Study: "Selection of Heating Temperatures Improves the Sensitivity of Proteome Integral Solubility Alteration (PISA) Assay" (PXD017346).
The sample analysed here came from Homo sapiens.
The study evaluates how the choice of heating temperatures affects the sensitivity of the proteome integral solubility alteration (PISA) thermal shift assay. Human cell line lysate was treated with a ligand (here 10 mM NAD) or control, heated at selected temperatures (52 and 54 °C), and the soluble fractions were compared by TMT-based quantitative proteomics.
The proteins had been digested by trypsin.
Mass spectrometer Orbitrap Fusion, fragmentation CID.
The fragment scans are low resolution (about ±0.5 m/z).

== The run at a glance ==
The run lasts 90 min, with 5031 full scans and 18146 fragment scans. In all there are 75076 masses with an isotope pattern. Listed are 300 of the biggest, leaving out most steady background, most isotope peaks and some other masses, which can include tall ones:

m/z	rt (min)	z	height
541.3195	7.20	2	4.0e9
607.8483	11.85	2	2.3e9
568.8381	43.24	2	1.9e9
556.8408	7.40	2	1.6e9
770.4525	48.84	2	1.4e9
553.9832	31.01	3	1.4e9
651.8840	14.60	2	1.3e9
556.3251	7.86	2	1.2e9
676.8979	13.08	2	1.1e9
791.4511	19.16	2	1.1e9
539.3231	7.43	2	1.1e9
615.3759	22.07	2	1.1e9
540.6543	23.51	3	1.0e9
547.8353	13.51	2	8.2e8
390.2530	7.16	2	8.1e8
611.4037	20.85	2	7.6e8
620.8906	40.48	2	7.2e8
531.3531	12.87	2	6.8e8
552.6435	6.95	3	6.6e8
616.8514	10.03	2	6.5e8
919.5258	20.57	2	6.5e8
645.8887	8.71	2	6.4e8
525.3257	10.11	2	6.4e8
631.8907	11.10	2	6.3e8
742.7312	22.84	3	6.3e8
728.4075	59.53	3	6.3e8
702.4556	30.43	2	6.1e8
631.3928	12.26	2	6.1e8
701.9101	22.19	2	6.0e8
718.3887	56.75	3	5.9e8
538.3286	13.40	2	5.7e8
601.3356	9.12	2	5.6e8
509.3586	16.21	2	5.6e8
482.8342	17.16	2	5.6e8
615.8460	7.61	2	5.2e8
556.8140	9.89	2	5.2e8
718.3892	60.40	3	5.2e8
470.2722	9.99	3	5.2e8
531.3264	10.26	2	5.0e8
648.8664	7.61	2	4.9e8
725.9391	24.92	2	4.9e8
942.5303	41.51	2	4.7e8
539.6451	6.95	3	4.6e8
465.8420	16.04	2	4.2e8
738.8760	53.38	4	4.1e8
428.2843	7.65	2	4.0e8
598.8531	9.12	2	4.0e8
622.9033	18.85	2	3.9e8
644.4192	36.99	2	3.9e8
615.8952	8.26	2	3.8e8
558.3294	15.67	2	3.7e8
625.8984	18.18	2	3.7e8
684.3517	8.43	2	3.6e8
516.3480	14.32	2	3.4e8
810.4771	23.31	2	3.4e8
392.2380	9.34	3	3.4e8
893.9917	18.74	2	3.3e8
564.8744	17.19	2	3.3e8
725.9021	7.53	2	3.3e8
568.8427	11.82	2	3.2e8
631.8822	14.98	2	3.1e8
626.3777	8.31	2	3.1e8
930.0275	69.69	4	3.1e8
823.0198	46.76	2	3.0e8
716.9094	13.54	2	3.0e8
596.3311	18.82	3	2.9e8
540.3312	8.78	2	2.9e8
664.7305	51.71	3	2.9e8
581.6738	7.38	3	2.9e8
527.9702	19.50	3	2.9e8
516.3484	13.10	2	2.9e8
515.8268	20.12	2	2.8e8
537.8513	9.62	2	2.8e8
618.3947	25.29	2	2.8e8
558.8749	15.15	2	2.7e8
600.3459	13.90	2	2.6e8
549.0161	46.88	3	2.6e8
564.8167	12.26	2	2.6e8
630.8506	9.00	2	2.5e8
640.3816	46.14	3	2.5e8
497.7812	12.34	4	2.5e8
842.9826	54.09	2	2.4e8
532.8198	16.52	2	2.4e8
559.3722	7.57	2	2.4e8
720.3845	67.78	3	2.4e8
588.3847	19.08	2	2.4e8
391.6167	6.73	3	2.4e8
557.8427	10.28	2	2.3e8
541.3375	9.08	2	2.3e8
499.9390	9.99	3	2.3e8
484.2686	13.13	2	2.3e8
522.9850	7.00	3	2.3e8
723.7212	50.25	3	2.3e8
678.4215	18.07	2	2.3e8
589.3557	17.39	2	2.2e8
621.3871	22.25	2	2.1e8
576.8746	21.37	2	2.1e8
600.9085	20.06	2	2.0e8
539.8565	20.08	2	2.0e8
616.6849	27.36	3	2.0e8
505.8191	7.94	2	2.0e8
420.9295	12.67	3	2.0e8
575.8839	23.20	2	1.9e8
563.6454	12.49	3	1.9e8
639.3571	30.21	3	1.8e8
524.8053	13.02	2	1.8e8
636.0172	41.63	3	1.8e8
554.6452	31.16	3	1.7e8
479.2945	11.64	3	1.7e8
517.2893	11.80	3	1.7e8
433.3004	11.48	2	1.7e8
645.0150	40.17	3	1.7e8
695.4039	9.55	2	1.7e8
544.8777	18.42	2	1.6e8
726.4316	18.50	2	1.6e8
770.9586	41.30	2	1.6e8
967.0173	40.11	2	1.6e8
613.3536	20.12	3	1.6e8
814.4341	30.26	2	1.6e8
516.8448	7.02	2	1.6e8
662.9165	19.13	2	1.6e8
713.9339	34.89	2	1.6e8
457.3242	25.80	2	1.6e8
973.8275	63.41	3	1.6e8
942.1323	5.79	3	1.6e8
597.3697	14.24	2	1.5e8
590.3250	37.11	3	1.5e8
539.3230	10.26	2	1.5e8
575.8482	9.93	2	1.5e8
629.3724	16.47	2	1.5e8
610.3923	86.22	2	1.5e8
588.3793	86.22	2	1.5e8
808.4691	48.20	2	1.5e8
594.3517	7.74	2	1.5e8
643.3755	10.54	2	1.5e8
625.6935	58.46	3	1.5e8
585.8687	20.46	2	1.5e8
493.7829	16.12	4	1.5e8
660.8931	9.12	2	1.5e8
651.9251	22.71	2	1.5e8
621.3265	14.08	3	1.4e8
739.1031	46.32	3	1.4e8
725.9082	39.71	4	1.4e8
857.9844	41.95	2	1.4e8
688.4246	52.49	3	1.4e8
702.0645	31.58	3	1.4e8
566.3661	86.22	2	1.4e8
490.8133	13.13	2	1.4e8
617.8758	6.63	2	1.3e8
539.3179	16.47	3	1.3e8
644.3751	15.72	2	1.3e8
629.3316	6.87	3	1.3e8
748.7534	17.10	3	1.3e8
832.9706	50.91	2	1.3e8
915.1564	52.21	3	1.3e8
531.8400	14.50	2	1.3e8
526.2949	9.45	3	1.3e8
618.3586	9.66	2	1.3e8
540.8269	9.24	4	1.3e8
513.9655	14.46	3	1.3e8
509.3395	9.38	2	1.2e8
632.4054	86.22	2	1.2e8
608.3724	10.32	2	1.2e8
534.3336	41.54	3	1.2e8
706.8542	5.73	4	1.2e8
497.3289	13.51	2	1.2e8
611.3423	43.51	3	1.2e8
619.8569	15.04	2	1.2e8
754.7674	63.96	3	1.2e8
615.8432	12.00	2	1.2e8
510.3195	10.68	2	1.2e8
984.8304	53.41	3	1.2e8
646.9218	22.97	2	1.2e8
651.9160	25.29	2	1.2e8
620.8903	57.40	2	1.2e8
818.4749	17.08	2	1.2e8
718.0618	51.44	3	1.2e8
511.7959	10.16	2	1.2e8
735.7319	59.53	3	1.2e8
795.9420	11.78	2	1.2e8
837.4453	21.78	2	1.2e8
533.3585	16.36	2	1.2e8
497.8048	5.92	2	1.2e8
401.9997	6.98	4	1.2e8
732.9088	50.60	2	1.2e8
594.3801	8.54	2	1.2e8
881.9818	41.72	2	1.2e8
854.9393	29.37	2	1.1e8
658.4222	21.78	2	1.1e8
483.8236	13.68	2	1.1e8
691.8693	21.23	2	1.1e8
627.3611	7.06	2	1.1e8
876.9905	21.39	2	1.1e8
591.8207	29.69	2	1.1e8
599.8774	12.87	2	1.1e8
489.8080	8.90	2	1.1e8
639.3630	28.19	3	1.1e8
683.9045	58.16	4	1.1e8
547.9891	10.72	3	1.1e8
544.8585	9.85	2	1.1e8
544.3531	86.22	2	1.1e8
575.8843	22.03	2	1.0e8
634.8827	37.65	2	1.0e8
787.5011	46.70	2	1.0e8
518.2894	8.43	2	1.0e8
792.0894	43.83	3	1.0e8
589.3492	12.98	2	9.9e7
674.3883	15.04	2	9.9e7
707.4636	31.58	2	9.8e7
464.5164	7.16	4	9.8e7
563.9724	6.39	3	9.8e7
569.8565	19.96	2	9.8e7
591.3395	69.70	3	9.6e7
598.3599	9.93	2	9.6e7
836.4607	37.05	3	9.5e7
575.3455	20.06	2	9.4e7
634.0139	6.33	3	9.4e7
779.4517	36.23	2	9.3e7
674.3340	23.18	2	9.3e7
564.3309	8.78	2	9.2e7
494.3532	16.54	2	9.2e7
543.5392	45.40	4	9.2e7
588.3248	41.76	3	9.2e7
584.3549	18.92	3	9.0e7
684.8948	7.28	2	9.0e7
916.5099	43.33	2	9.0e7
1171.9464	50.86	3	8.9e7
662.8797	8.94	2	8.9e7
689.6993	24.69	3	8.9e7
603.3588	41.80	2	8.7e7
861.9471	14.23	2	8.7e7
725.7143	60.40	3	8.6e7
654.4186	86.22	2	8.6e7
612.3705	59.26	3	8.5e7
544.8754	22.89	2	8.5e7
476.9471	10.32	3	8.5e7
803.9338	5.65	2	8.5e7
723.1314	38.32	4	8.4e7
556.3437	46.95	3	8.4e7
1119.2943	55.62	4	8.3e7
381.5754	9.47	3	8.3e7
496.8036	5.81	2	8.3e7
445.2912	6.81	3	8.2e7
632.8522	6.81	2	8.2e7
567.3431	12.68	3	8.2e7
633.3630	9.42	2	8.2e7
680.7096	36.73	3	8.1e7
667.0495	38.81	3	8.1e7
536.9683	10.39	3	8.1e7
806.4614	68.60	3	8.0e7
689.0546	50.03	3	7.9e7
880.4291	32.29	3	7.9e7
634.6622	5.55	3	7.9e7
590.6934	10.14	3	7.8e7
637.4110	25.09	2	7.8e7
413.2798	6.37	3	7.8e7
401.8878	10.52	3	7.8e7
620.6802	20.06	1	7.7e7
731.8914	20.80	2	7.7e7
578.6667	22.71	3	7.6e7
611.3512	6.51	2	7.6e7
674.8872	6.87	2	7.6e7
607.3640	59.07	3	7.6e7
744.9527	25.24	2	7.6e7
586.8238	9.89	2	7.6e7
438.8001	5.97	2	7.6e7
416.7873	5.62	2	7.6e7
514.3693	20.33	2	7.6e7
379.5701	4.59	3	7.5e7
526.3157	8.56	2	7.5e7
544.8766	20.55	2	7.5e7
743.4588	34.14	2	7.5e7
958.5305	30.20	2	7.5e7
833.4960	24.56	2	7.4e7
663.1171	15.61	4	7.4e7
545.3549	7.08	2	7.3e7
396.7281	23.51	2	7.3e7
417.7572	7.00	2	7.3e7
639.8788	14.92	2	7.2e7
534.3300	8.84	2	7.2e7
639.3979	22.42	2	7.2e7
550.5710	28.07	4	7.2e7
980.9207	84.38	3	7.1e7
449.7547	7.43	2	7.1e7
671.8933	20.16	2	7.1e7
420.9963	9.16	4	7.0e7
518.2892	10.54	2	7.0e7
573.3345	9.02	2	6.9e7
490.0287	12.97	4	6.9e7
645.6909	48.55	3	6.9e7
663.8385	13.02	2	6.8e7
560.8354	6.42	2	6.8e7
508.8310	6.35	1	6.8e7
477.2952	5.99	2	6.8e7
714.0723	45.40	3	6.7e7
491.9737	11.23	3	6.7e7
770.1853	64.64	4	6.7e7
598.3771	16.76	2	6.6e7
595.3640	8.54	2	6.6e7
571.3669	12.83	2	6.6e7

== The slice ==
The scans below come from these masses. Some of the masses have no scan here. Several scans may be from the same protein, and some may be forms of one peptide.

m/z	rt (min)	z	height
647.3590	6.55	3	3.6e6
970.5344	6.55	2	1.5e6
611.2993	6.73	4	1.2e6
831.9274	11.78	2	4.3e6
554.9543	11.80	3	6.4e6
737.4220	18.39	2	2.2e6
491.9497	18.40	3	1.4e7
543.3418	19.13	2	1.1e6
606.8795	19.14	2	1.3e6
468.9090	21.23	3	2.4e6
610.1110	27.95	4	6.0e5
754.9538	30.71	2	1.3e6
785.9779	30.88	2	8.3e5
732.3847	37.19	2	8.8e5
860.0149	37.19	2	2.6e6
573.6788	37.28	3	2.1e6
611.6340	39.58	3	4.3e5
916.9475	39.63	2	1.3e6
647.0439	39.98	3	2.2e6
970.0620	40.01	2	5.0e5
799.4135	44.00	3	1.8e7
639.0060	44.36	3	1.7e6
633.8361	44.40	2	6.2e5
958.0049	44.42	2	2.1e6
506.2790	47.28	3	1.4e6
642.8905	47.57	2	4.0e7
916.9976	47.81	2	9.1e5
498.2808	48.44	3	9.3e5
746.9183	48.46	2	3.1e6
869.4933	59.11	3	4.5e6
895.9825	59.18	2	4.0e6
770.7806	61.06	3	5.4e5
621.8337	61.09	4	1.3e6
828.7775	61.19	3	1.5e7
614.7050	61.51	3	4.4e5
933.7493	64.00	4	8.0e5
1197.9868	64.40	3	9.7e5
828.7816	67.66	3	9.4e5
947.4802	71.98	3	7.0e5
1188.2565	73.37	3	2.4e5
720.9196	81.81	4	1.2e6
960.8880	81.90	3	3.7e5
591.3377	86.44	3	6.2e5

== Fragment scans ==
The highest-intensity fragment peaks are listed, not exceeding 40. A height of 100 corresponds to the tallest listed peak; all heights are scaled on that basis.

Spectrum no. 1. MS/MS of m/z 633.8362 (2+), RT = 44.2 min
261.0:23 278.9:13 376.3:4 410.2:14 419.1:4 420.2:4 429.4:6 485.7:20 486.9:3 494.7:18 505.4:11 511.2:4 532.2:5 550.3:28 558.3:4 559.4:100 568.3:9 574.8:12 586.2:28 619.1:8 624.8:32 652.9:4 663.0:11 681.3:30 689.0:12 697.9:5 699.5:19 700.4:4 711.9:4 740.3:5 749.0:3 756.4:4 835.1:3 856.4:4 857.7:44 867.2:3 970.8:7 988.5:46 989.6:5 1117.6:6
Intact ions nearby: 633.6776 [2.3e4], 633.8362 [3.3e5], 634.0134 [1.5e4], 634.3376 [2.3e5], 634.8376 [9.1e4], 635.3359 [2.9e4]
Best candidate: [TMT6plex]-VASVLGTMEM (99%)
Peaks accounted for: 261.0: y2-H2O, 278.9: y2, 410.2: y3, 511.2: y4, 550.3: y5-H2O, 558.3: a4, 568.3: y5 or b4-H2O, 586.2: b4, 624.8: prec-H2O^2, 681.3: y6, 699.5: b5, 700.4: b5 iso1, 756.4: b6, 857.7: b7, 988.5: b8, 989.6: b8 iso1, 1117.6: b9

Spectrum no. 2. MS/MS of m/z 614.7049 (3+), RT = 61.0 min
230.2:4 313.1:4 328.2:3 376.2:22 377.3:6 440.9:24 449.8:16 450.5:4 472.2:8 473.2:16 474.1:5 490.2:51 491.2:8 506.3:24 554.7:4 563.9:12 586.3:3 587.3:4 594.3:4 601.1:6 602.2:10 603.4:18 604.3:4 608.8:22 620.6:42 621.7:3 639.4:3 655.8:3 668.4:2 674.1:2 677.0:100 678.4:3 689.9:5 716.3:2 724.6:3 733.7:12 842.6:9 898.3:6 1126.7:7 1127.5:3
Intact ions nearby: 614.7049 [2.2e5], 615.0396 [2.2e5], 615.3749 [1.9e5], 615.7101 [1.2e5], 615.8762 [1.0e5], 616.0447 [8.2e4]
Best candidate: [TMT6plex]-ELPETVIDLLNK[TMT6plex] (99%)
Peaks accounted for: 376.2: y1, 377.3: y1 iso1, 440.9: b6-H2O^2, 449.8: b6^2, 472.2: b2, 473.2: y2-NH3 or y6^2, 490.2: y2, 491.2: y2 iso1, 506.3: b7^2, 554.7: b8-H2O^2, 563.9: b8^2 or y8-H2O^2, 586.3: y3-NH3, 603.4: y3, 604.3: y3 iso1, 608.8: prec-H2O^3, 620.6: b9^2, 677.0: b10^2, 716.3: y4, 733.7: b11^2 or y11-H2O^2, 898.3: b6

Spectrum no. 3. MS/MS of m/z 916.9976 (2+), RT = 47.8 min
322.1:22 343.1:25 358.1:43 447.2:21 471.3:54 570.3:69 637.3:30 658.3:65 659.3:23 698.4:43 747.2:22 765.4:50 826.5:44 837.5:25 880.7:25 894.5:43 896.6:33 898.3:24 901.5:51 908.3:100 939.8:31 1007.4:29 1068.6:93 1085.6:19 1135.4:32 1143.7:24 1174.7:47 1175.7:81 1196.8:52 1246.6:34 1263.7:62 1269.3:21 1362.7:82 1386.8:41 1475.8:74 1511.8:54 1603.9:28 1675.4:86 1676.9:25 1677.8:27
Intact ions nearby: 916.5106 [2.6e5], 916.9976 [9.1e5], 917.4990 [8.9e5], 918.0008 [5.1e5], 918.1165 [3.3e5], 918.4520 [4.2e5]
Best candidate: [TMT6plex]-QLVQQLEQWEFR (99%)
Peaks accounted for: 322.1: y2, 358.1: b1, 471.3: b2, 570.3: b3, 637.3: y4, 698.4: b4, 765.4: y5, 826.5: b5, 894.5: y6, 908.3: prec-H2O^2, 1007.4: y7, 1068.6: b7, 1135.4: y8, 1196.8: b8, 1246.6: y9-NH3, 1263.7: y9, 1362.7: y10, 1475.8: y11, 1511.8: b10

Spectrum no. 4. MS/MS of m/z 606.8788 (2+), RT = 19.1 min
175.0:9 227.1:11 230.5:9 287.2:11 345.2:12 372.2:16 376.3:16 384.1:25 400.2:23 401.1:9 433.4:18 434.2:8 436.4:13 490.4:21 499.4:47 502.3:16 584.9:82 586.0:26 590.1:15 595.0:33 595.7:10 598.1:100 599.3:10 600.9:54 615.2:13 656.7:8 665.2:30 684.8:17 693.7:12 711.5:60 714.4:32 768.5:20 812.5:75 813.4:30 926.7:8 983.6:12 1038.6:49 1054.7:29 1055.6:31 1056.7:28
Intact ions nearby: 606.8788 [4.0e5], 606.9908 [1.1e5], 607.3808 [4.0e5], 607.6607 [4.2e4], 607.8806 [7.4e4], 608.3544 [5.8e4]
Best candidate: [TMT6plex]-GLVVLTPER (99%)
Peaks accounted for: 287.2: b1, 372.2: a2, 400.2: b2, 499.4: b3, 502.3: y4, 598.1: prec-H2O^2, 711.5: b5, 714.4: y6, 812.5: b6, 1038.6: b8

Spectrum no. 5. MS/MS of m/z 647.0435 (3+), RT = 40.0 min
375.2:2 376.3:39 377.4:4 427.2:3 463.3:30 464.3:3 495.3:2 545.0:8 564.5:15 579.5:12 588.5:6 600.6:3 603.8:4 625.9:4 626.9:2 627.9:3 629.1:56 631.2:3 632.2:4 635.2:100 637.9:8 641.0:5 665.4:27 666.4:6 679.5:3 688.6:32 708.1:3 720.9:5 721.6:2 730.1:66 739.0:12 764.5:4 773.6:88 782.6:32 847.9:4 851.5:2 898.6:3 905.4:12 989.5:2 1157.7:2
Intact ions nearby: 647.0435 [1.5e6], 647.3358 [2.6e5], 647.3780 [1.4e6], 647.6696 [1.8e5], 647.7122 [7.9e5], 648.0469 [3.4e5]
Best candidate: [TMT6plex]-FIVDGVEVSVTTSK[TMT6plex] (99%)
Peaks accounted for: 376.3: y1, 463.3: y2, 464.3: y2 iso1, 495.3: b7^2, 545.0: b8^2, 564.5: y3, 579.5: b9-H2O^2, 588.5: b9^2, 629.1: b10-H2O^2, 637.9: b10^2, 665.4: y4, 666.4: y4 iso1, 679.5: b11-H2O^2, 688.6: b11^2, 730.1: b12-H2O^2, 739.0: b12^2, 764.5: y5, 782.6: b13^2, 851.5: y6, 989.5: b7, 1157.7: b9-H2O

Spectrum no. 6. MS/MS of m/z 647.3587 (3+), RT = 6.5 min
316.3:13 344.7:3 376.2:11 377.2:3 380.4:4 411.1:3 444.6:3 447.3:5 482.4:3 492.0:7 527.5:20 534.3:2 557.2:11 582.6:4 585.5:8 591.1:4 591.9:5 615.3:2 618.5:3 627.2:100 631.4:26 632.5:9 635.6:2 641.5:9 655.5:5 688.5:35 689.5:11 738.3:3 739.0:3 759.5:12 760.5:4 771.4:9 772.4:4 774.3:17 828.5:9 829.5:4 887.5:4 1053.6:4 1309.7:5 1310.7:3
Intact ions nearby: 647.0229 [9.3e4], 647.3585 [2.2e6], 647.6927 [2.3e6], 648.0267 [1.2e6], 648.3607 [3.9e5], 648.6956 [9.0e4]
Best candidate: [TMT6plex]-GEVGAGAGPGAQAGPSAK[TMT6plex] (99%)
Peaks accounted for: 316.3: y4^2, 344.7: y5^2, 376.2: y1, 377.2: y1 iso1, 380.4: y6^2, 447.3: y2, 492.0: b10^2, 527.5: b11^2, 534.3: y3, 557.2: y10^2, 585.5: y11^2, 627.2: b13^2, 631.4: y4, 632.5: y4 iso1, 641.5: prec-H2O^3, 655.5: b14^2, 688.5: y5, 689.5: y5 iso1, 738.3: b16-H2O^2, 759.5: y6, 760.5: y6 iso1, 771.4: b7, 772.4: b7 iso1, 774.3: b17-H2O^2, 828.5: b8, 829.5: b8 iso1, 887.5: y7, 1053.6: b11, 1309.7: b14, 1310.7: b14 iso1

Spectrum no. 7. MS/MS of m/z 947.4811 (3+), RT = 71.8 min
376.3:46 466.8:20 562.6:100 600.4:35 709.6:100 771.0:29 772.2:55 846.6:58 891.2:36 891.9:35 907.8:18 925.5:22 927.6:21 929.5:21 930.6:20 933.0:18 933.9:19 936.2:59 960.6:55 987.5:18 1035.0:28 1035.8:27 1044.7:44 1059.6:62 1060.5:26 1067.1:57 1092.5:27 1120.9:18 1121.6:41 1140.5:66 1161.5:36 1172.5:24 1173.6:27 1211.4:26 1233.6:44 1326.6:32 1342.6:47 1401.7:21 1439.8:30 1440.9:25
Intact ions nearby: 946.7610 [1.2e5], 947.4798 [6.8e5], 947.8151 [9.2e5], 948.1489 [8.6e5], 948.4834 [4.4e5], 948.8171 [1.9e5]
Best candidate: [TMT6plex]-QLEGDC[Carbamidomethyl]C[Carbamidomethyl]SFITQLVNHFWK[TMT6plex] (99%)
Peaks accounted for: 376.3: y1, 466.8: b6^2, 562.6: y2, 600.4: b3, 709.6: y3, 771.0: b11^2, 772.2: b5, 846.6: y4, 891.2: b13^2, 960.6: y5, 1035.0: y14^2, 1059.6: y6, 1060.5: y6 iso1, 1092.5: b7 or y15^2, 1120.9: y16^2, 1140.5: b17^2, 1161.5: b8-H2O, 1172.5: y7, 1326.6: b9, 1401.7: y9, 1439.8: b10, 1440.9: b10 iso1

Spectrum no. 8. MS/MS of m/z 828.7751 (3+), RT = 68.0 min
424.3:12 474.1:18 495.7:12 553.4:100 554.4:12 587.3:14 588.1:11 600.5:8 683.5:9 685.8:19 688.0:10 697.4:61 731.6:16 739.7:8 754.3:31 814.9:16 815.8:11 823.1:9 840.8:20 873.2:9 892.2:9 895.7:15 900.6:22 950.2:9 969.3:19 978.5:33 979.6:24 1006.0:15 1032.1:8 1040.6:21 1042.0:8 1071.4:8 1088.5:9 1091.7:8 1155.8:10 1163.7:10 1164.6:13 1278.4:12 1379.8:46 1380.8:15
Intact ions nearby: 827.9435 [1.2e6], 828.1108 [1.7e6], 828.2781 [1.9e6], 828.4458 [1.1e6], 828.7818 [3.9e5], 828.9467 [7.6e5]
Best candidate: [TMT6plex]-DRFQLTDC[Carbamidomethyl]QIYEVLSVIR (90%)
Peaks accounted for: 474.1: y4, 495.7: b6^2, 553.4: b7^2, 587.3: y5, 697.4: b9^2, 754.3: b10^2, 823.1: prec-H2O^3, 978.5: y8, 979.6: y8 iso1, 1006.0: b14^2, 1040.6: b15-H2O^2, 1088.5: b7-NH3, 1091.7: y9, 1155.8: b17^2, 1379.8: y11, 1380.8: y11 iso1

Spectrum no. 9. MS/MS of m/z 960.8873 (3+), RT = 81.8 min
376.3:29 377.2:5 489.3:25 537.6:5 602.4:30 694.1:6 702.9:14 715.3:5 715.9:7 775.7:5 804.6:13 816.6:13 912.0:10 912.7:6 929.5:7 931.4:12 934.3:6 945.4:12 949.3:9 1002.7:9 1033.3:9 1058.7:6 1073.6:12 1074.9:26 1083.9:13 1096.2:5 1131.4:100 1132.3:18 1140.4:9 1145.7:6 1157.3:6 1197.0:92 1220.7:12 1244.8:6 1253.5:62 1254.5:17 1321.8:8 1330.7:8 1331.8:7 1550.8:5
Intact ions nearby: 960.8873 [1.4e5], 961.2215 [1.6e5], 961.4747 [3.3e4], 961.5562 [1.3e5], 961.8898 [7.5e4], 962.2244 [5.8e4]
Best candidate: [TMT6plex]-QYSPLLAAFTTQGQSELTLLLK[TMT6plex] (98%)
Peaks accounted for: 376.3: y1, 377.2: y1 iso1, 489.3: y2, 602.4: y3, 702.9: b11-H2O^2, 804.6: b13^2, 816.6: y5, 912.0: b15^2, 912.7: y6-NH3, 929.5: y6, 1002.7: b7, 1033.3: b17^2, 1058.7: y7, 1073.6: b8, 1083.9: b18^2, 1131.4: b19-H2O^2, 1140.4: b19^2, 1145.7: y8, 1197.0: b20^2, 1220.7: b9, 1253.5: b21^2, 1321.8: b10, 1330.7: y10, 1331.8: y10 iso1, 1550.8: b12

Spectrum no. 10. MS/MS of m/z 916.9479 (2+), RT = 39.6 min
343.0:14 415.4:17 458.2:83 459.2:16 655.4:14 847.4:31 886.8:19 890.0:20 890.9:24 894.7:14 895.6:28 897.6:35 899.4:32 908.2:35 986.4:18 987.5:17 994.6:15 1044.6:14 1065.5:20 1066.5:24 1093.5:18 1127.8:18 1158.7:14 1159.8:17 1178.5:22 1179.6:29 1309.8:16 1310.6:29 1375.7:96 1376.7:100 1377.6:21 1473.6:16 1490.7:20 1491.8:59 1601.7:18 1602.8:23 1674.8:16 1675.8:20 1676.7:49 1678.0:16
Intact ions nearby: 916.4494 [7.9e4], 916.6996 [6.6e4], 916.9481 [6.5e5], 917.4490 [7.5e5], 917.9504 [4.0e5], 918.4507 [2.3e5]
Best candidate: [TMT6plex]-LDGC[Carbamidomethyl]TAFALMYEGR (99%)
Peaks accounted for: 458.2: b2, 459.2: b2 iso1, 655.4: y5, 847.4: b6, 908.2: prec-H2O^2, 986.4: y8, 1065.5: b8, 1158.7: y10, 1178.5: b9, 1309.8: b10, 1375.7: y12, 1376.7: y12 iso1, 1473.6: y13-NH3, 1490.7: y13, 1601.7: b12

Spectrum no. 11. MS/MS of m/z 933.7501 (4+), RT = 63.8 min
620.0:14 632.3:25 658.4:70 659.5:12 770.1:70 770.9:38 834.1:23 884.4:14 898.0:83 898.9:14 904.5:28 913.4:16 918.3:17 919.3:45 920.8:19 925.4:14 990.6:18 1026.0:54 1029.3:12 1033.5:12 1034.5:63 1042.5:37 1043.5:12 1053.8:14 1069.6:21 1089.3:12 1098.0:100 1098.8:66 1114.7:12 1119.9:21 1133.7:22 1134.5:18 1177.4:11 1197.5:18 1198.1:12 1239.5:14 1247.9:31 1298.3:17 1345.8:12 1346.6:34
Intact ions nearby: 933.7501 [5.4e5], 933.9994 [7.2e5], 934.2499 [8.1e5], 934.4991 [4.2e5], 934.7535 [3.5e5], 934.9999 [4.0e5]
Best candidate: [TMT6plex]-EEAVPEASPVTQAGASVITVETVIQENVGAQK[TMT6plex] plus a sodium ion in place of a proton (+21.982 Da), site not determined (40%); anything else (60%)
Peaks accounted for: 632.3: y4, 658.4: b4, 659.5: b4 iso1, 770.1: b13^2, 884.4: b6, 1033.5: y17^2, 1034.5: b19^2, 1042.5: b8, 1043.5: b8 iso1, 1098.0: y19^2, 1197.5: y21^2, 1247.9: y22^2, 1345.8: y24^2

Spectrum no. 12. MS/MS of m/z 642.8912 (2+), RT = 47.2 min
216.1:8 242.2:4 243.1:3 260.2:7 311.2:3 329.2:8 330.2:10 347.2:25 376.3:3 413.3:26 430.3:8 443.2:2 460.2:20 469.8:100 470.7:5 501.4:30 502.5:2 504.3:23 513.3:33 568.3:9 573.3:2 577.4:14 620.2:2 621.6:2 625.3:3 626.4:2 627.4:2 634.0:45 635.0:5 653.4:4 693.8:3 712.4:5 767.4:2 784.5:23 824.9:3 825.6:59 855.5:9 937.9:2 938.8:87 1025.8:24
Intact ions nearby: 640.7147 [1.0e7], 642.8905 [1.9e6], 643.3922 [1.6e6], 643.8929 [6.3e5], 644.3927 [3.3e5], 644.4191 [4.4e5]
Best candidate: [TMT6plex]-SLAPNIISQL (99%)
Peaks accounted for: 242.2: y2-H2O, 260.2: y2, 329.2: y3-H2O, 330.2: y3-NH3, 347.2: y3, 413.3: b2-NH3, 430.3: b2, 443.2: y4-NH3, 460.2: y4, 501.4: b3, 502.5: b3 iso1, 573.3: y5, 634.0: prec-H2O^2, 712.4: b5, 767.4: y7-NH3, 784.5: y7, 825.6: b6, 855.5: y8, 938.8: b7, 1025.8: b8

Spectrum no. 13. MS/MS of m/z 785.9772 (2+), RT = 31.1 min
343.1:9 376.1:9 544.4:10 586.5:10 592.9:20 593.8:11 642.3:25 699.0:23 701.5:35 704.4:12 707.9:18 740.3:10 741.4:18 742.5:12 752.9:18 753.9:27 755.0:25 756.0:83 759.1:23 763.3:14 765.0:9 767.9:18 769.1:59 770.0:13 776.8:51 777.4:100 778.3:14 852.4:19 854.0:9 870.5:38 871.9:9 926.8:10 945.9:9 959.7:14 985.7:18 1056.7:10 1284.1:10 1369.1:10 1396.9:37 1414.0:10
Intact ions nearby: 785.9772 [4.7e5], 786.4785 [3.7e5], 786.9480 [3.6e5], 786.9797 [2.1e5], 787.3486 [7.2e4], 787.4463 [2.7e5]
Best candidate: [TMT6plex]-ISRDELLQVLR (99%)
Peaks accounted for: 586.5: b3, 592.9: b8^2, 699.0: b10^2, 701.5: b4, 741.4: y6, 777.4: prec-H2O^2, 870.5: y7, 985.7: y8, 1056.7: b7, 1396.9: b10

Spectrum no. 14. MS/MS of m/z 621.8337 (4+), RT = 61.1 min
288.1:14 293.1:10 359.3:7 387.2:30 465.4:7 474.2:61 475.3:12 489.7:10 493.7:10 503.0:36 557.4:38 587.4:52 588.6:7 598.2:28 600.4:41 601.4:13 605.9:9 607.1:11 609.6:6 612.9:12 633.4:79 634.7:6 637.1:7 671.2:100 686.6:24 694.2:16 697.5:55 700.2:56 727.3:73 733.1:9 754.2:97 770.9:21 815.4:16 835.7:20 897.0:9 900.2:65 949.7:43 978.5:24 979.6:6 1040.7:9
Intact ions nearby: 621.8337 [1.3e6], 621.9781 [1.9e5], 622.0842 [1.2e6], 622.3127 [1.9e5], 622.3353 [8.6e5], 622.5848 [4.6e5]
Same neutral mass as scan 8, in a different charge state, but 7 min earlier. Shared peaks include that scan's b9^2, b10^2, y4, y5 and y8.
Best candidate: [TMT6plex]-DRFQLTDC[Carbamidomethyl]QIYEVLSVIR (99%)
Peaks accounted for: 288.1: y2, 387.2: y3, 474.2: y4, 475.3: y4 iso1, 489.7: y8^2, 587.4: y5, 633.4: b8^2, 686.6: y6, 697.5: b9^2, 754.2: b10^2, 815.4: y7, 835.7: b11^2, 900.2: b12^2, 949.7: b13^2, 978.5: y8, 979.6: y8 iso1, 1040.7: b15-H2O^2

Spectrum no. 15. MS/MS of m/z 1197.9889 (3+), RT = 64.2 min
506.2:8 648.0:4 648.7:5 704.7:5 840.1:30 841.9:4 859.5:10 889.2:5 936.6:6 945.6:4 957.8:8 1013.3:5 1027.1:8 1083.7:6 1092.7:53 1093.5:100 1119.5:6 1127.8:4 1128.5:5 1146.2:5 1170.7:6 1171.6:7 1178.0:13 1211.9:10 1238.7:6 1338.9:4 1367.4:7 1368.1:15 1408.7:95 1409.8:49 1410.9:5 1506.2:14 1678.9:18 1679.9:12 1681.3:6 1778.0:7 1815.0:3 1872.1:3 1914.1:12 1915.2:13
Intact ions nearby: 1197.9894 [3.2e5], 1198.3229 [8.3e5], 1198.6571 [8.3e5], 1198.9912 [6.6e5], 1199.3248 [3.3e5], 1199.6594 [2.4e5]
Best candidate: [TMT6plex]-C[Carbamidomethyl]PSGDLPGPGAGIPPLVVPSRPAPPPPTVSSLYL (90%)
Peaks accounted for: 840.1: y16^2, 859.5: b6, 957.8: b18^2, 1083.7: y21-H2O^2, 1092.7: y21^2, 1127.8: b21^2, 1170.7: y11, 1178.0: y23^2, 1211.9: b23^2, 1238.7: b11, 1338.9: y13, 1367.4: y28^2, 1408.7: b13, 1409.8: b13 iso1, 1506.2: b29^2, 1678.9: y16, 1679.9: y16 iso1, 1778.0: y17, 1815.0: b17, 1914.1: b18, 1915.2: b18 iso1

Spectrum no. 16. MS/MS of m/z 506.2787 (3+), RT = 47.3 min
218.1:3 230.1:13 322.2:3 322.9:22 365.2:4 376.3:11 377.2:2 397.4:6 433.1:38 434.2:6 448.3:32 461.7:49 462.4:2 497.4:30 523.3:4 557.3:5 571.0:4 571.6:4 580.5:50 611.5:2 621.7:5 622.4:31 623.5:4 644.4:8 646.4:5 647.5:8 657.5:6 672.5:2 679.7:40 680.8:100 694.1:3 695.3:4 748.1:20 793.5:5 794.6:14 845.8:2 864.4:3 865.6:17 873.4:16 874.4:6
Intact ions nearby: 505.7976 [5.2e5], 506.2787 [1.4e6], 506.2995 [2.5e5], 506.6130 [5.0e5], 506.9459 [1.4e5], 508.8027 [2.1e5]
Best candidate: unidentified

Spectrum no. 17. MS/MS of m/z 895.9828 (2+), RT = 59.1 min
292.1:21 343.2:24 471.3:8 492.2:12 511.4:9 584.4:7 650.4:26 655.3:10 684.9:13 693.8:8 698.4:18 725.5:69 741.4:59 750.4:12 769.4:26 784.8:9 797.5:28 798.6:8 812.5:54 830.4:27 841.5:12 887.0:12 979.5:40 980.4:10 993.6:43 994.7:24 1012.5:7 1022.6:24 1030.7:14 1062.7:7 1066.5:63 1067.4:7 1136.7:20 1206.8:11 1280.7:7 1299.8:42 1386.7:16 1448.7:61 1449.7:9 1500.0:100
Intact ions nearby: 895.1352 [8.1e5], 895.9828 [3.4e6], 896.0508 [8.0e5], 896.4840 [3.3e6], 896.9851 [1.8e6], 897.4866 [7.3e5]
Best candidate: [TMT6plex]-LPADVSPINYSLC[Carbamidomethyl]L (99%)
Peaks accounted for: 292.1: y2, 343.2: b1, 492.2: y4, 511.4: b3, 655.3: y5, 725.5: b5, 769.4: y6, 812.5: b6, 887.0: prec-H2O^2, 979.5: y8, 980.4: y8 iso1, 1022.6: b8, 1066.5: y9, 1067.4: y9 iso1, 1136.7: b9, 1280.7: y11, 1299.8: b10, 1386.7: b11, 1448.7: y13, 1449.7: y13 iso1, 1500.0: b12

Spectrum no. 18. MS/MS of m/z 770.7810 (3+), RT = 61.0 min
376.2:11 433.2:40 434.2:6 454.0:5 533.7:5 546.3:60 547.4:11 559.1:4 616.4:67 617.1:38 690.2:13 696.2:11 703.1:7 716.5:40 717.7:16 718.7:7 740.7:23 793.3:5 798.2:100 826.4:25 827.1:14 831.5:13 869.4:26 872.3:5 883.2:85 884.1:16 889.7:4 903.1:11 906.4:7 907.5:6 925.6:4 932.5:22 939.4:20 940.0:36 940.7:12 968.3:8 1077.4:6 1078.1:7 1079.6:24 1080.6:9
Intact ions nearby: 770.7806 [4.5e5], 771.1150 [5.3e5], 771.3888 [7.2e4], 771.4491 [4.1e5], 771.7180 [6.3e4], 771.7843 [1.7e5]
Best candidate: [TMT6plex]-RFPLYPLDFTDGIIGK[TMT6plex] (99%)
Peaks accounted for: 376.2: y1, 433.2: y2, 434.2: y2 iso1, 454.0: b5^2, 546.3: y3, 547.4: y3 iso1, 616.4: b8^2, 690.2: b9^2, 703.1: y11^2, 716.5: y5, 717.7: y5 iso1, 740.7: b10^2, 798.2: b11^2, 826.4: b12^2, 831.5: y6, 883.2: b13^2, 889.7: y14^2, 906.4: b5, 932.5: y7, 939.4: b14^2, 968.3: b15^2, 1079.6: y8, 1080.6: y8 iso1

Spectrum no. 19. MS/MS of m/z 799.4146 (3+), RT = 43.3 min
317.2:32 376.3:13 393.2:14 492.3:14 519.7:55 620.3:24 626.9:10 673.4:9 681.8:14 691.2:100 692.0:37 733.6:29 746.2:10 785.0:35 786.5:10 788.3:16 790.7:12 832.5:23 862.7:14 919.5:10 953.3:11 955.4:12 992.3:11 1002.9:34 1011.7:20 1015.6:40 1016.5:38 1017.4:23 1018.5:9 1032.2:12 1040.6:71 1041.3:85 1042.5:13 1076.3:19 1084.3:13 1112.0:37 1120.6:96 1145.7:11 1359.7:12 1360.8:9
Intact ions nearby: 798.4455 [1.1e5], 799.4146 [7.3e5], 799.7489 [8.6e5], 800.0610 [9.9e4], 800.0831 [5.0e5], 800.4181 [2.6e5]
Best candidate: [TMT6plex]-YVQLPADEVDTQLLQDAAR with a sodium ion in place of a proton (+21.982 Da); the site is not settled (90%)
Peaks accounted for: 317.2: y3, 393.2: b1, 492.3: b2, 620.3: b3, 673.4: y6, 681.8: y12-H2O^2, 691.2: y12^2 or b10^2, 733.6: b4, 786.5: y7, 832.5: y15^2, 862.7: b13^2, 919.5: b14^2, 953.3: y17^2, 1002.9: y18^2, 1015.6: y9, 1040.6: b16^2, 1076.3: b17^2, 1112.0: b18^2, 1145.7: b8

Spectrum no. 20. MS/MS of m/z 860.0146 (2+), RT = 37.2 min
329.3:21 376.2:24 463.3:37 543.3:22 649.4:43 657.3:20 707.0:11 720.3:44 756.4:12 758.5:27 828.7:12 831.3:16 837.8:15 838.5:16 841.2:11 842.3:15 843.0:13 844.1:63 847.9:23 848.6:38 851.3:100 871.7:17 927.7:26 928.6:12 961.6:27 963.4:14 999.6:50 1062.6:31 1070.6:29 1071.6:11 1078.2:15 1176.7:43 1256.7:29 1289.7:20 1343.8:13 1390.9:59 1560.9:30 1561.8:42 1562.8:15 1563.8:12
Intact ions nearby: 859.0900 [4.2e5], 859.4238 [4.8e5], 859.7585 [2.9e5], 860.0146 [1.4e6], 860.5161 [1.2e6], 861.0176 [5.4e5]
Best candidate: [TMT6plex]-VTLNTLQAWSK[TMT6plex] (99%)
Peaks accounted for: 329.3: b1, 376.2: y1, 463.3: y2, 543.3: b3, 649.4: y3, 657.3: b4, 720.3: y4, 758.5: b5, 848.6: y5, 851.3: prec-H2O^2, 961.6: y6, 999.6: b7, 1062.6: y7, 1070.6: b8, 1071.6: b8 iso1, 1176.7: y8, 1256.7: b9, 1289.7: y9, 1343.8: b10, 1390.9: y10

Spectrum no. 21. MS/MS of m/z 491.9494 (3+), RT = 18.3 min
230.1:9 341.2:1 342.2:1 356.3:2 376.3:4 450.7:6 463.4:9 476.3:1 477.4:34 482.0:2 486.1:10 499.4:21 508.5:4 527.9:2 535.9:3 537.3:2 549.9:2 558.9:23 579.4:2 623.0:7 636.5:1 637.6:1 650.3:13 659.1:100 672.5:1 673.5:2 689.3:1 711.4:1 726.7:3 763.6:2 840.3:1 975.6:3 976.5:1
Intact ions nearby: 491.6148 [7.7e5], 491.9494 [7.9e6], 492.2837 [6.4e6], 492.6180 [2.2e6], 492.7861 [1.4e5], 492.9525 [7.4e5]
Best candidate: [TMT6plex]-SGYLLPDTK[TMT6plex] + a sodium ion in place of a proton (+21.982 Da) (site open) (90%)
Peaks accounted for: 376.3: y1, 477.4: y2, 486.1: prec-H2O^3, 499.4: b7^2, 549.9: b8^2, 579.4: y8^2, 650.3: b4, 711.4: y4

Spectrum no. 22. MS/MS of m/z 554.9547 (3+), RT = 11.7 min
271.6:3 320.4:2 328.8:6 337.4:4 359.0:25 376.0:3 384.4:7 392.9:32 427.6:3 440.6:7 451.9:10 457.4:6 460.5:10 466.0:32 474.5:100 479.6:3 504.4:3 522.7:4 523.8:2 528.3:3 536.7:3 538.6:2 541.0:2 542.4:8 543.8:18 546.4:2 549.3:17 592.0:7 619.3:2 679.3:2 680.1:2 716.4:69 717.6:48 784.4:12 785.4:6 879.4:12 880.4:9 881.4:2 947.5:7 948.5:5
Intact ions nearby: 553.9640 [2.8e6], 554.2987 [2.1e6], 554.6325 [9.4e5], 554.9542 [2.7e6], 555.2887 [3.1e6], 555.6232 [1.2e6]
Best candidate: [TMT6plex]-SPQNQYPAELMR (90%)
Peaks accounted for: 359.0: y6^2, 392.9: b5^2, 474.5: b6^2, 504.4: y8^2, 542.4: b3, 619.3: y5, 679.3: b10^2, 716.4: y6, 784.4: b5, 785.4: b5 iso1, 879.4: y7, 947.5: b6, 948.5: b6 iso1

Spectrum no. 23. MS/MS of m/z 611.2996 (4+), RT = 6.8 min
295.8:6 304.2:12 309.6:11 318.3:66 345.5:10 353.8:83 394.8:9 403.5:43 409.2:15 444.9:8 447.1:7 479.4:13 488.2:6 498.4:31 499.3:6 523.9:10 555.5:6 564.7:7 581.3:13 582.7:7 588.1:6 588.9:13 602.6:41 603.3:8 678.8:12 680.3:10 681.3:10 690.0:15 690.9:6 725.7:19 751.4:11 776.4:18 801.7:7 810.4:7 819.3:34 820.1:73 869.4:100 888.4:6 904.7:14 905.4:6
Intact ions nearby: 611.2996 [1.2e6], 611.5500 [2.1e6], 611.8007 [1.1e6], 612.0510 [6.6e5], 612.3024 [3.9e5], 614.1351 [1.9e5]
Best candidate: [TMT6plex]-GPNHAVSTAC[Carbamidomethyl]TTGAHAVGDSFR (99%)
Peaks accounted for: 304.2: y2-H2O, 318.3: b4^2, 353.8: b5^2, 403.5: b6^2, 409.2: y3, 444.9: y8^2, 498.4: b3, 499.3: b3 iso1, 581.3: y5, 678.8: b19^3, 680.3: y6, 690.0: y13^2, 725.7: y14^2, 751.4: y7, 810.4: y16-H2O^2, 819.3: y16^2, 869.4: y17^2, 888.4: y8, 904.7: y18^2

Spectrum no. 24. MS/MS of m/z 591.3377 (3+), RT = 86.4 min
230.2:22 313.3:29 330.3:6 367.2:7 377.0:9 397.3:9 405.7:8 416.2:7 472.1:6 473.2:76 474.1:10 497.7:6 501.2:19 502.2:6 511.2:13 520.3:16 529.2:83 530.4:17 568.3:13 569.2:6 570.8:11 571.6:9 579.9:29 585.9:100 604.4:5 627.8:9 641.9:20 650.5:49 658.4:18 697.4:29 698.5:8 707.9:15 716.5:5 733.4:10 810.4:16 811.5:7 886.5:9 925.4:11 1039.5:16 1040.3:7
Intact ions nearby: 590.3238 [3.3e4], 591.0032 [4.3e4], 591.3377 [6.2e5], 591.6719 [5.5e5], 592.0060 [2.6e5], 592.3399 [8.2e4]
Best candidate: no reliable match

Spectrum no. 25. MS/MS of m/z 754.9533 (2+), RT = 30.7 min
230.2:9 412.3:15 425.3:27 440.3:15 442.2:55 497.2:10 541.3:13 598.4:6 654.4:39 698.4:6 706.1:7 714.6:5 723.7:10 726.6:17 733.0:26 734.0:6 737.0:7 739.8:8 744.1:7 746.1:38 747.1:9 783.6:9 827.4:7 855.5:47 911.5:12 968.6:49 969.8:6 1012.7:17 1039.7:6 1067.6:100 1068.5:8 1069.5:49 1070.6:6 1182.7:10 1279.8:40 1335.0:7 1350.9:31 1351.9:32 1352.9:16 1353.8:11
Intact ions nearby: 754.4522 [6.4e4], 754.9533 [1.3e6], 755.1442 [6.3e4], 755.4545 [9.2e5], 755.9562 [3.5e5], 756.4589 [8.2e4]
Best candidate: [TMT6plex]-PLGTQELVPGLR (99%)
Peaks accounted for: 412.3: a2, 425.3: y4-NH3, 440.3: b2, 442.2: y4, 497.2: b3, 541.3: y5, 598.4: b4, 654.4: y6, 698.4: a5, 726.6: b5, 746.1: prec-H2O^2, 783.6: y7, 827.4: a6, 855.5: b6, 911.5: y8, 968.6: b7, 1012.7: y9, 1039.7: a8, 1067.6: b8, 1068.5: b8 iso1, 1069.5: y10, 1070.6: y10 iso1, 1182.7: y11, 1335.0: b11

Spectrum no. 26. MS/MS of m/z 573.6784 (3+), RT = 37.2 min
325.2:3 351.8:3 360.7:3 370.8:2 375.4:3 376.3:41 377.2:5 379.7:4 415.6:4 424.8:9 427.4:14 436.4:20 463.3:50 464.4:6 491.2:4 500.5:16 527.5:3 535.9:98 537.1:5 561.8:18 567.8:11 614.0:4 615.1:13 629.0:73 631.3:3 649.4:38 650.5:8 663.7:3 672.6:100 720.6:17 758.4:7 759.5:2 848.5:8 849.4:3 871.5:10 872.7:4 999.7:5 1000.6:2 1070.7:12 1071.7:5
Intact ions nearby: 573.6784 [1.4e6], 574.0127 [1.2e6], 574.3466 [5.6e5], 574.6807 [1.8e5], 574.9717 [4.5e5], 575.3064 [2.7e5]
Same neutral mass as scan 20, at another charge and at about the same time. The peaks in common include that scan's b5, b7, b8, y1, y2, y3, y4 and y5.
Best candidate: [TMT6plex]-VTLNTLQAWSK[TMT6plex] (99%)
Peaks accounted for: 325.2: y3^2, 360.7: y4^2, 370.8: b5-H2O^2, 376.3: y1, 377.2: y1 iso1, 379.7: b5^2, 424.8: y5^2, 427.4: b6-H2O^2, 436.4: b6^2, 463.3: y2, 464.4: y2 iso1, 500.5: b7^2, 535.9: b8^2, 567.8: prec-H2O^3, 629.0: b9^2, 631.3: y3-H2O, 649.4: y3, 650.5: y3 iso1, 672.6: b10^2, 720.6: y4, 758.4: b5, 759.5: b5 iso1, 848.5: y5, 849.4: y5 iso1, 871.5: b6, 872.7: b6 iso1, 999.7: b7, 1000.6: b7 iso1, 1070.7: b8, 1071.7: b8 iso1

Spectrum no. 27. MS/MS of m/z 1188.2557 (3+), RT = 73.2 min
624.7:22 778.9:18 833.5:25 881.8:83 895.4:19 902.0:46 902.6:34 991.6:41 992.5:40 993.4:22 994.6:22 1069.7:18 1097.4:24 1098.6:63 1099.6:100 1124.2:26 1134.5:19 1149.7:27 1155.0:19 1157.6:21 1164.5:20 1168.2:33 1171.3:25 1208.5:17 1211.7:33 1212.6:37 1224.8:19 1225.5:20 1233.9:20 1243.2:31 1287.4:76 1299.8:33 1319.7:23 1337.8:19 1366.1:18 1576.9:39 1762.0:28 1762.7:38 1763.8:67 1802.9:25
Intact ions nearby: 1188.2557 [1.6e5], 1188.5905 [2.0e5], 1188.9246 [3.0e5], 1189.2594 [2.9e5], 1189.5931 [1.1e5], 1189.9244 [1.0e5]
Best candidate: [TMT6plex]-IFETLGTPTEEQWPDMC[Carbamidomethyl]SLPDYVTFK[TMT6plex] (90%)
Peaks accounted for: 833.5: b5, 881.8: b13^2, 991.6: b7, 994.6: y14^2, 1098.6: y7, 1124.2: b17-H2O^2, 1211.7: y8, 1366.1: y21^2, 1762.0: b13

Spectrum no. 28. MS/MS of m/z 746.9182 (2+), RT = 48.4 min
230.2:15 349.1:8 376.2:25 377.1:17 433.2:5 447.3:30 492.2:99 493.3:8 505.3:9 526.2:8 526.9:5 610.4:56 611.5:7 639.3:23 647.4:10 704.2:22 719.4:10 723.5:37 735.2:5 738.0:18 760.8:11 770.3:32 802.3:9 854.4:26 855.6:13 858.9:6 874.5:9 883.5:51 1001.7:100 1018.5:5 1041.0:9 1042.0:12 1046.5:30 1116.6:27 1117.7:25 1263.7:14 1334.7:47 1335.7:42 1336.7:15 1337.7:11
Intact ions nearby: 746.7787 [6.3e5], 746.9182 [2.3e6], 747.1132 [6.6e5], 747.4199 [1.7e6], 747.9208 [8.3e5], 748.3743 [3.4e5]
Best candidate: [TMT6plex]-FDFMLYAK[TMT6plex] (99%)
Peaks accounted for: 349.1: a1, 376.2: y1, 447.3: y2, 492.2: b2, 493.3: b2 iso1, 610.4: y3, 611.5: y3 iso1, 639.3: b3, 723.5: y4, 738.0: prec-H2O^2, 770.3: b4, 854.4: y5, 855.6: y5 iso1, 883.5: b5, 1001.7: y6, 1018.5: a6, 1046.5: b6, 1116.6: y7

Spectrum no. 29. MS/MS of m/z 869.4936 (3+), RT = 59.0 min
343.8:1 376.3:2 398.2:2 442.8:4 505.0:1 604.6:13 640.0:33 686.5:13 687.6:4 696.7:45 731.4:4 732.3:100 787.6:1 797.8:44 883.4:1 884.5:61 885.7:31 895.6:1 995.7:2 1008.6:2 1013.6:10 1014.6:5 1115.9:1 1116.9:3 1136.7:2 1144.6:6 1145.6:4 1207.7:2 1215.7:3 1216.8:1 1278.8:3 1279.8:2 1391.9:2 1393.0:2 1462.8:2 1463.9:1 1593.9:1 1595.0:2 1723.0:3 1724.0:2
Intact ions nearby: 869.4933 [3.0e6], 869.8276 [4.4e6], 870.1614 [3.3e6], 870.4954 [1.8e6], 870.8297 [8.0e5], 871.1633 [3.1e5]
Best candidate: [TMT6plex]-PAPLSAELQAALAMEPTPGGVK[TMT6plex] (99%)
Peaks accounted for: 376.3: y1, 442.8: y7^2, 604.6: b10^2, 640.0: b11^2, 686.5: y5, 687.6: y5 iso1, 696.7: b12^2, 732.3: b13^2, 797.8: b14^2, 884.5: y7, 885.7: y7 iso1, 1008.6: b8, 1013.6: y8, 1014.6: y8 iso1, 1136.7: b9, 1144.6: y9, 1145.6: y9 iso1, 1207.7: b10, 1215.7: y10, 1216.8: y10 iso1, 1278.8: b11, 1279.8: b11 iso1, 1391.9: b12, 1393.0: b12 iso1, 1462.8: b13, 1463.9: b13 iso1, 1593.9: b14, 1595.0: b14 iso1, 1723.0: b15, 1724.0: b15 iso1

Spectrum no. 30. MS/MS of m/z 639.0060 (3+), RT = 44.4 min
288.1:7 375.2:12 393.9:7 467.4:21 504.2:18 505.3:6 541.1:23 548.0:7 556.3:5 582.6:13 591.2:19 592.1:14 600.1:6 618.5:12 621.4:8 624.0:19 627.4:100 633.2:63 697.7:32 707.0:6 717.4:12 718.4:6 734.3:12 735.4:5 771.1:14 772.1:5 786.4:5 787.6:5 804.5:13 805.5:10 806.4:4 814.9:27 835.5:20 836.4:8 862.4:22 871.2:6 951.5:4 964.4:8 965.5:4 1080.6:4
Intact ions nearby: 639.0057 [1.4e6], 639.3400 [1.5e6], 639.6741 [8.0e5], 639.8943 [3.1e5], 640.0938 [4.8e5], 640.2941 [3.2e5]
Best candidate: [TMT6plex]-FIGGLSFETTEESLR (99%)
Peaks accounted for: 288.1: y2, 375.2: y3, 467.4: b7-H2O^2, 504.2: y4, 505.3: y4 iso1, 541.1: b8^2, 556.3: y9^2, 582.6: b9-H2O^2, 633.2: y5, 697.7: b11-H2O^2, 717.4: b5, 718.4: b5 iso1, 734.3: y6, 735.4: y6 iso1, 771.1: b12^2, 786.4: b6-H2O, 804.5: b6, 814.9: b13^2, 835.5: y7, 836.4: y7 iso1, 862.4: b14-H2O^2 or b14-NH3^2, 871.2: b14^2, 951.5: b7, 964.4: y8, 965.5: y8 iso1, 1080.6: b8

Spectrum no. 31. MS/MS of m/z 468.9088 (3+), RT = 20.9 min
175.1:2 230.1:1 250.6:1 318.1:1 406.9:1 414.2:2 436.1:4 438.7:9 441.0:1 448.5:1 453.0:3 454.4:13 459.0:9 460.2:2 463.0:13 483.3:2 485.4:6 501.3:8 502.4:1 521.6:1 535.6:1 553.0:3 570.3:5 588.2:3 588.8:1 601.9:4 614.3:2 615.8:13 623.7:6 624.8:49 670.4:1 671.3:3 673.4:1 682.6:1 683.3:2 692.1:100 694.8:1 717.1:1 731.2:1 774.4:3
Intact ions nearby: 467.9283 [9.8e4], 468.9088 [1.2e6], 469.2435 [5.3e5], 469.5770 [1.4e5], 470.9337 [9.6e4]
Best candidate: [TMT6plex]-ALSIGFETC[Carbamidomethyl]R with a sodium ion in place of a proton (+21.982 Da) (unlocalised) (40%); anything else (60%)
Peaks accounted for: 175.1: y1, 436.1: y3, 453.0: y7^2, 463.0: prec-H2O^3, 483.3: b3-H2O, 485.4: b7^2, 501.3: b3, 502.4: b3 iso1, 553.0: y9^2, 614.3: b4, 615.8: b9^2, 671.3: b5

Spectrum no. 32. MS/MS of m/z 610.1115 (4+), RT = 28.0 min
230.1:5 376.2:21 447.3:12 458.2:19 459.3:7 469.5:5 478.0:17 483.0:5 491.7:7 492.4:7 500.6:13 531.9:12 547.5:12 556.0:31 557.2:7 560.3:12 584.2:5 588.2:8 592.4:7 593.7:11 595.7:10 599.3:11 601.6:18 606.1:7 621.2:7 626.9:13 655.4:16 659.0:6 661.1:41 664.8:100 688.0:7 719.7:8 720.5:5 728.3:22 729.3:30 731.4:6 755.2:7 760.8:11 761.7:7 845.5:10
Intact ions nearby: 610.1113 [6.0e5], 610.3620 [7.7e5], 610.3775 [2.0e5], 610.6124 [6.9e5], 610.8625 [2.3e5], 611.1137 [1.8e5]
Best candidate: none found

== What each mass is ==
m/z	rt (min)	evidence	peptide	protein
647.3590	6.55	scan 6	[TMT6plex]-GEVGAGAGPGAQAGPSAK[TMT6plex]	USP19
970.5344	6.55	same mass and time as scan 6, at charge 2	[TMT6plex]-GEVGAGAGPGAQAGPSAK[TMT6plex]	USP19
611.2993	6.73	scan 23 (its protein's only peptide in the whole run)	[TMT6plex]-GPNHAVSTAC[Carbamidomethyl]TTGAHAVGDSFR	OXSM (rests on one peptide)
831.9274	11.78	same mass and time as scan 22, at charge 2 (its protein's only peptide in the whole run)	[TMT6plex]-SPQNQYPAELMR	MCM7 (rests on one peptide)
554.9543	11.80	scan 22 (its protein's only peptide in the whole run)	[TMT6plex]-SPQNQYPAELMR	MCM7 (rests on one peptide)
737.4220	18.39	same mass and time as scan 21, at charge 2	[TMT6plex]-SGYLLPDTK[TMT6plex] plus a sodium ion in place of a proton (+21.982 Da), site not determined	HSP90B1
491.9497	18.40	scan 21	[TMT6plex]-SGYLLPDTK[TMT6plex] and a sodium ion in place of a proton (+21.982 Da), position not fixed by the fragments	HSP90B1
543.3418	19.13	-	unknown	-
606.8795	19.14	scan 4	[TMT6plex]-GLVVLTPER	ADAM15
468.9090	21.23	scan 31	[TMT6plex]-ALSIGFETC[Carbamidomethyl]R and a sodium ion in place of a proton (+21.982 Da), position not fixed by the fragments (only a guess)	CD44, if the peptide is right
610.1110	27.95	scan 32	unknown	-
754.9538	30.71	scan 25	[TMT6plex]-PLGTQELVPGLR	USP19
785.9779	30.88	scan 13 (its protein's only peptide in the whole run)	[TMT6plex]-ISRDELLQVLR	CHP1 (rests on one peptide)
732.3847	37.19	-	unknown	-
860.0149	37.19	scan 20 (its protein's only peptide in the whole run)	[TMT6plex]-VTLNTLQAWSK[TMT6plex]	CHAF1B (rests on one peptide)
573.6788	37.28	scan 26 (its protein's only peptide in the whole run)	[TMT6plex]-VTLNTLQAWSK[TMT6plex]	CHAF1B (rests on one peptide)
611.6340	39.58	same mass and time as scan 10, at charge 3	[TMT6plex]-LDGC[Carbamidomethyl]TAFALMYEGR	PAPSS1
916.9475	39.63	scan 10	[TMT6plex]-LDGC[Carbamidomethyl]TAFALMYEGR	PAPSS1
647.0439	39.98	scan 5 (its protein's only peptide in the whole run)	[TMT6plex]-FIVDGVEVSVTTSK[TMT6plex]	SLK (rests on one peptide)
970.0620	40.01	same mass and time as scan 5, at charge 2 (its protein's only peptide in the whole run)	[TMT6plex]-FIVDGVEVSVTTSK[TMT6plex]	SLK (rests on one peptide)
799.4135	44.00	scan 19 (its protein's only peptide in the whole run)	[TMT6plex]-YVQLPADEVDTQLLQDAAR + a sodium ion in place of a proton (+21.982 Da) (site open)	LSM2 (rests on one peptide)
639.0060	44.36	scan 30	[TMT6plex]-FIGGLSFETTEESLR	HNRNPA2B1
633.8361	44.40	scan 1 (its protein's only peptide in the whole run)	[TMT6plex]-VASVLGTMEM	AKR7A2 (rests on one peptide)
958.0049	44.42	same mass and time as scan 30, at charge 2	[TMT6plex]-FIGGLSFETTEESLR	HNRNPA2B1
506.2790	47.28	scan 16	unknown	-
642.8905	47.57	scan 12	[TMT6plex]-SLAPNIISQL	PRDX5
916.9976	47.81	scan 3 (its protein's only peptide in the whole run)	[TMT6plex]-QLVQQLEQWEFR	GPN3 (rests on one peptide)
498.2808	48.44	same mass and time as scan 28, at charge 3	[TMT6plex]-FDFMLYAK[TMT6plex]	UBR4
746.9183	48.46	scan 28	[TMT6plex]-FDFMLYAK[TMT6plex]	UBR4
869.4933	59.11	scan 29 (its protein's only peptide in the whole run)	[TMT6plex]-PAPLSAELQAALAMEPTPGGVK[TMT6plex]	MVD (rests on one peptide)
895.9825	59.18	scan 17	[TMT6plex]-LPADVSPINYSLC[Carbamidomethyl]L	NPEPPS
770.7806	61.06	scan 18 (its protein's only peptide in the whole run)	[TMT6plex]-RFPLYPLDFTDGIIGK[TMT6plex]	SLC4A11 (rests on one peptide)
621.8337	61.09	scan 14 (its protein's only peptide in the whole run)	[TMT6plex]-DRFQLTDC[Carbamidomethyl]QIYEVLSVIR	DPYSL2 (rests on one peptide)
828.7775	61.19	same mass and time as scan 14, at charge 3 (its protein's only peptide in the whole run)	[TMT6plex]-DRFQLTDC[Carbamidomethyl]QIYEVLSVIR	DPYSL2 (rests on one peptide)
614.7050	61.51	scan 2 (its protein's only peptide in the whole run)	[TMT6plex]-ELPETVIDLLNK[TMT6plex]	TBCK (rests on one peptide)
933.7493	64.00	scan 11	[TMT6plex]-EEAVPEASPVTQAGASVITVETVIQENVGAQK[TMT6plex] plus a sodium ion in place of a proton (+21.982 Da), site not determined (only a guess)	EPB41L2, if the peptide is right
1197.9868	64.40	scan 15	[TMT6plex]-C[Carbamidomethyl]PSGDLPGPGAGIPPLVVPSRPAPPPPTVSSLYL	ADAM15
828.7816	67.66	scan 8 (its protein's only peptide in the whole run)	[TMT6plex]-DRFQLTDC[Carbamidomethyl]QIYEVLSVIR	DPYSL2 (rests on one peptide)
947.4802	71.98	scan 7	[TMT6plex]-QLEGDC[Carbamidomethyl]C[Carbamidomethyl]SFITQLVNHFWK[TMT6plex]	UBR4
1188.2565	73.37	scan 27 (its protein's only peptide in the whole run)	[TMT6plex]-IFETLGTPTEEQWPDMC[Carbamidomethyl]SLPDYVTFK[TMT6plex]	CDK7 (rests on one peptide)
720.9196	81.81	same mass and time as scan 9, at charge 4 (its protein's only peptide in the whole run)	[TMT6plex]-QYSPLLAAFTTQGQSELTLLLK[TMT6plex]	BZW1 (rests on one peptide)
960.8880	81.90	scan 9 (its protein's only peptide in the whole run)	[TMT6plex]-QYSPLLAAFTTQGQSELTLLLK[TMT6plex]	BZW1 (rests on one peptide)
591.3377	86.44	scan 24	unknown	-

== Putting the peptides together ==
- Scans 4 and 15: 2 peptides of Disintegrin and metalloproteinase domain-containing protein 15 (ADAM15, Q13444). These scans cover residues 141-149 and 830-863 of its 863 residues.
- Scans 6 and 25: 2 peptides of Isoform 2 of Ubiquitin carboxyl-terminal hydrolase 19 (USP19, O94966-2). These scans cover residues 190-201 and 237-254 of its 660 residues.
- Scans 7 and 28: 2 peptides of E3 ubiquitin-protein ligase UBR4 (UBR4, Q5T4S7). These scans cover residues 2613-2631 and 3711-3718 of its 5183 residues.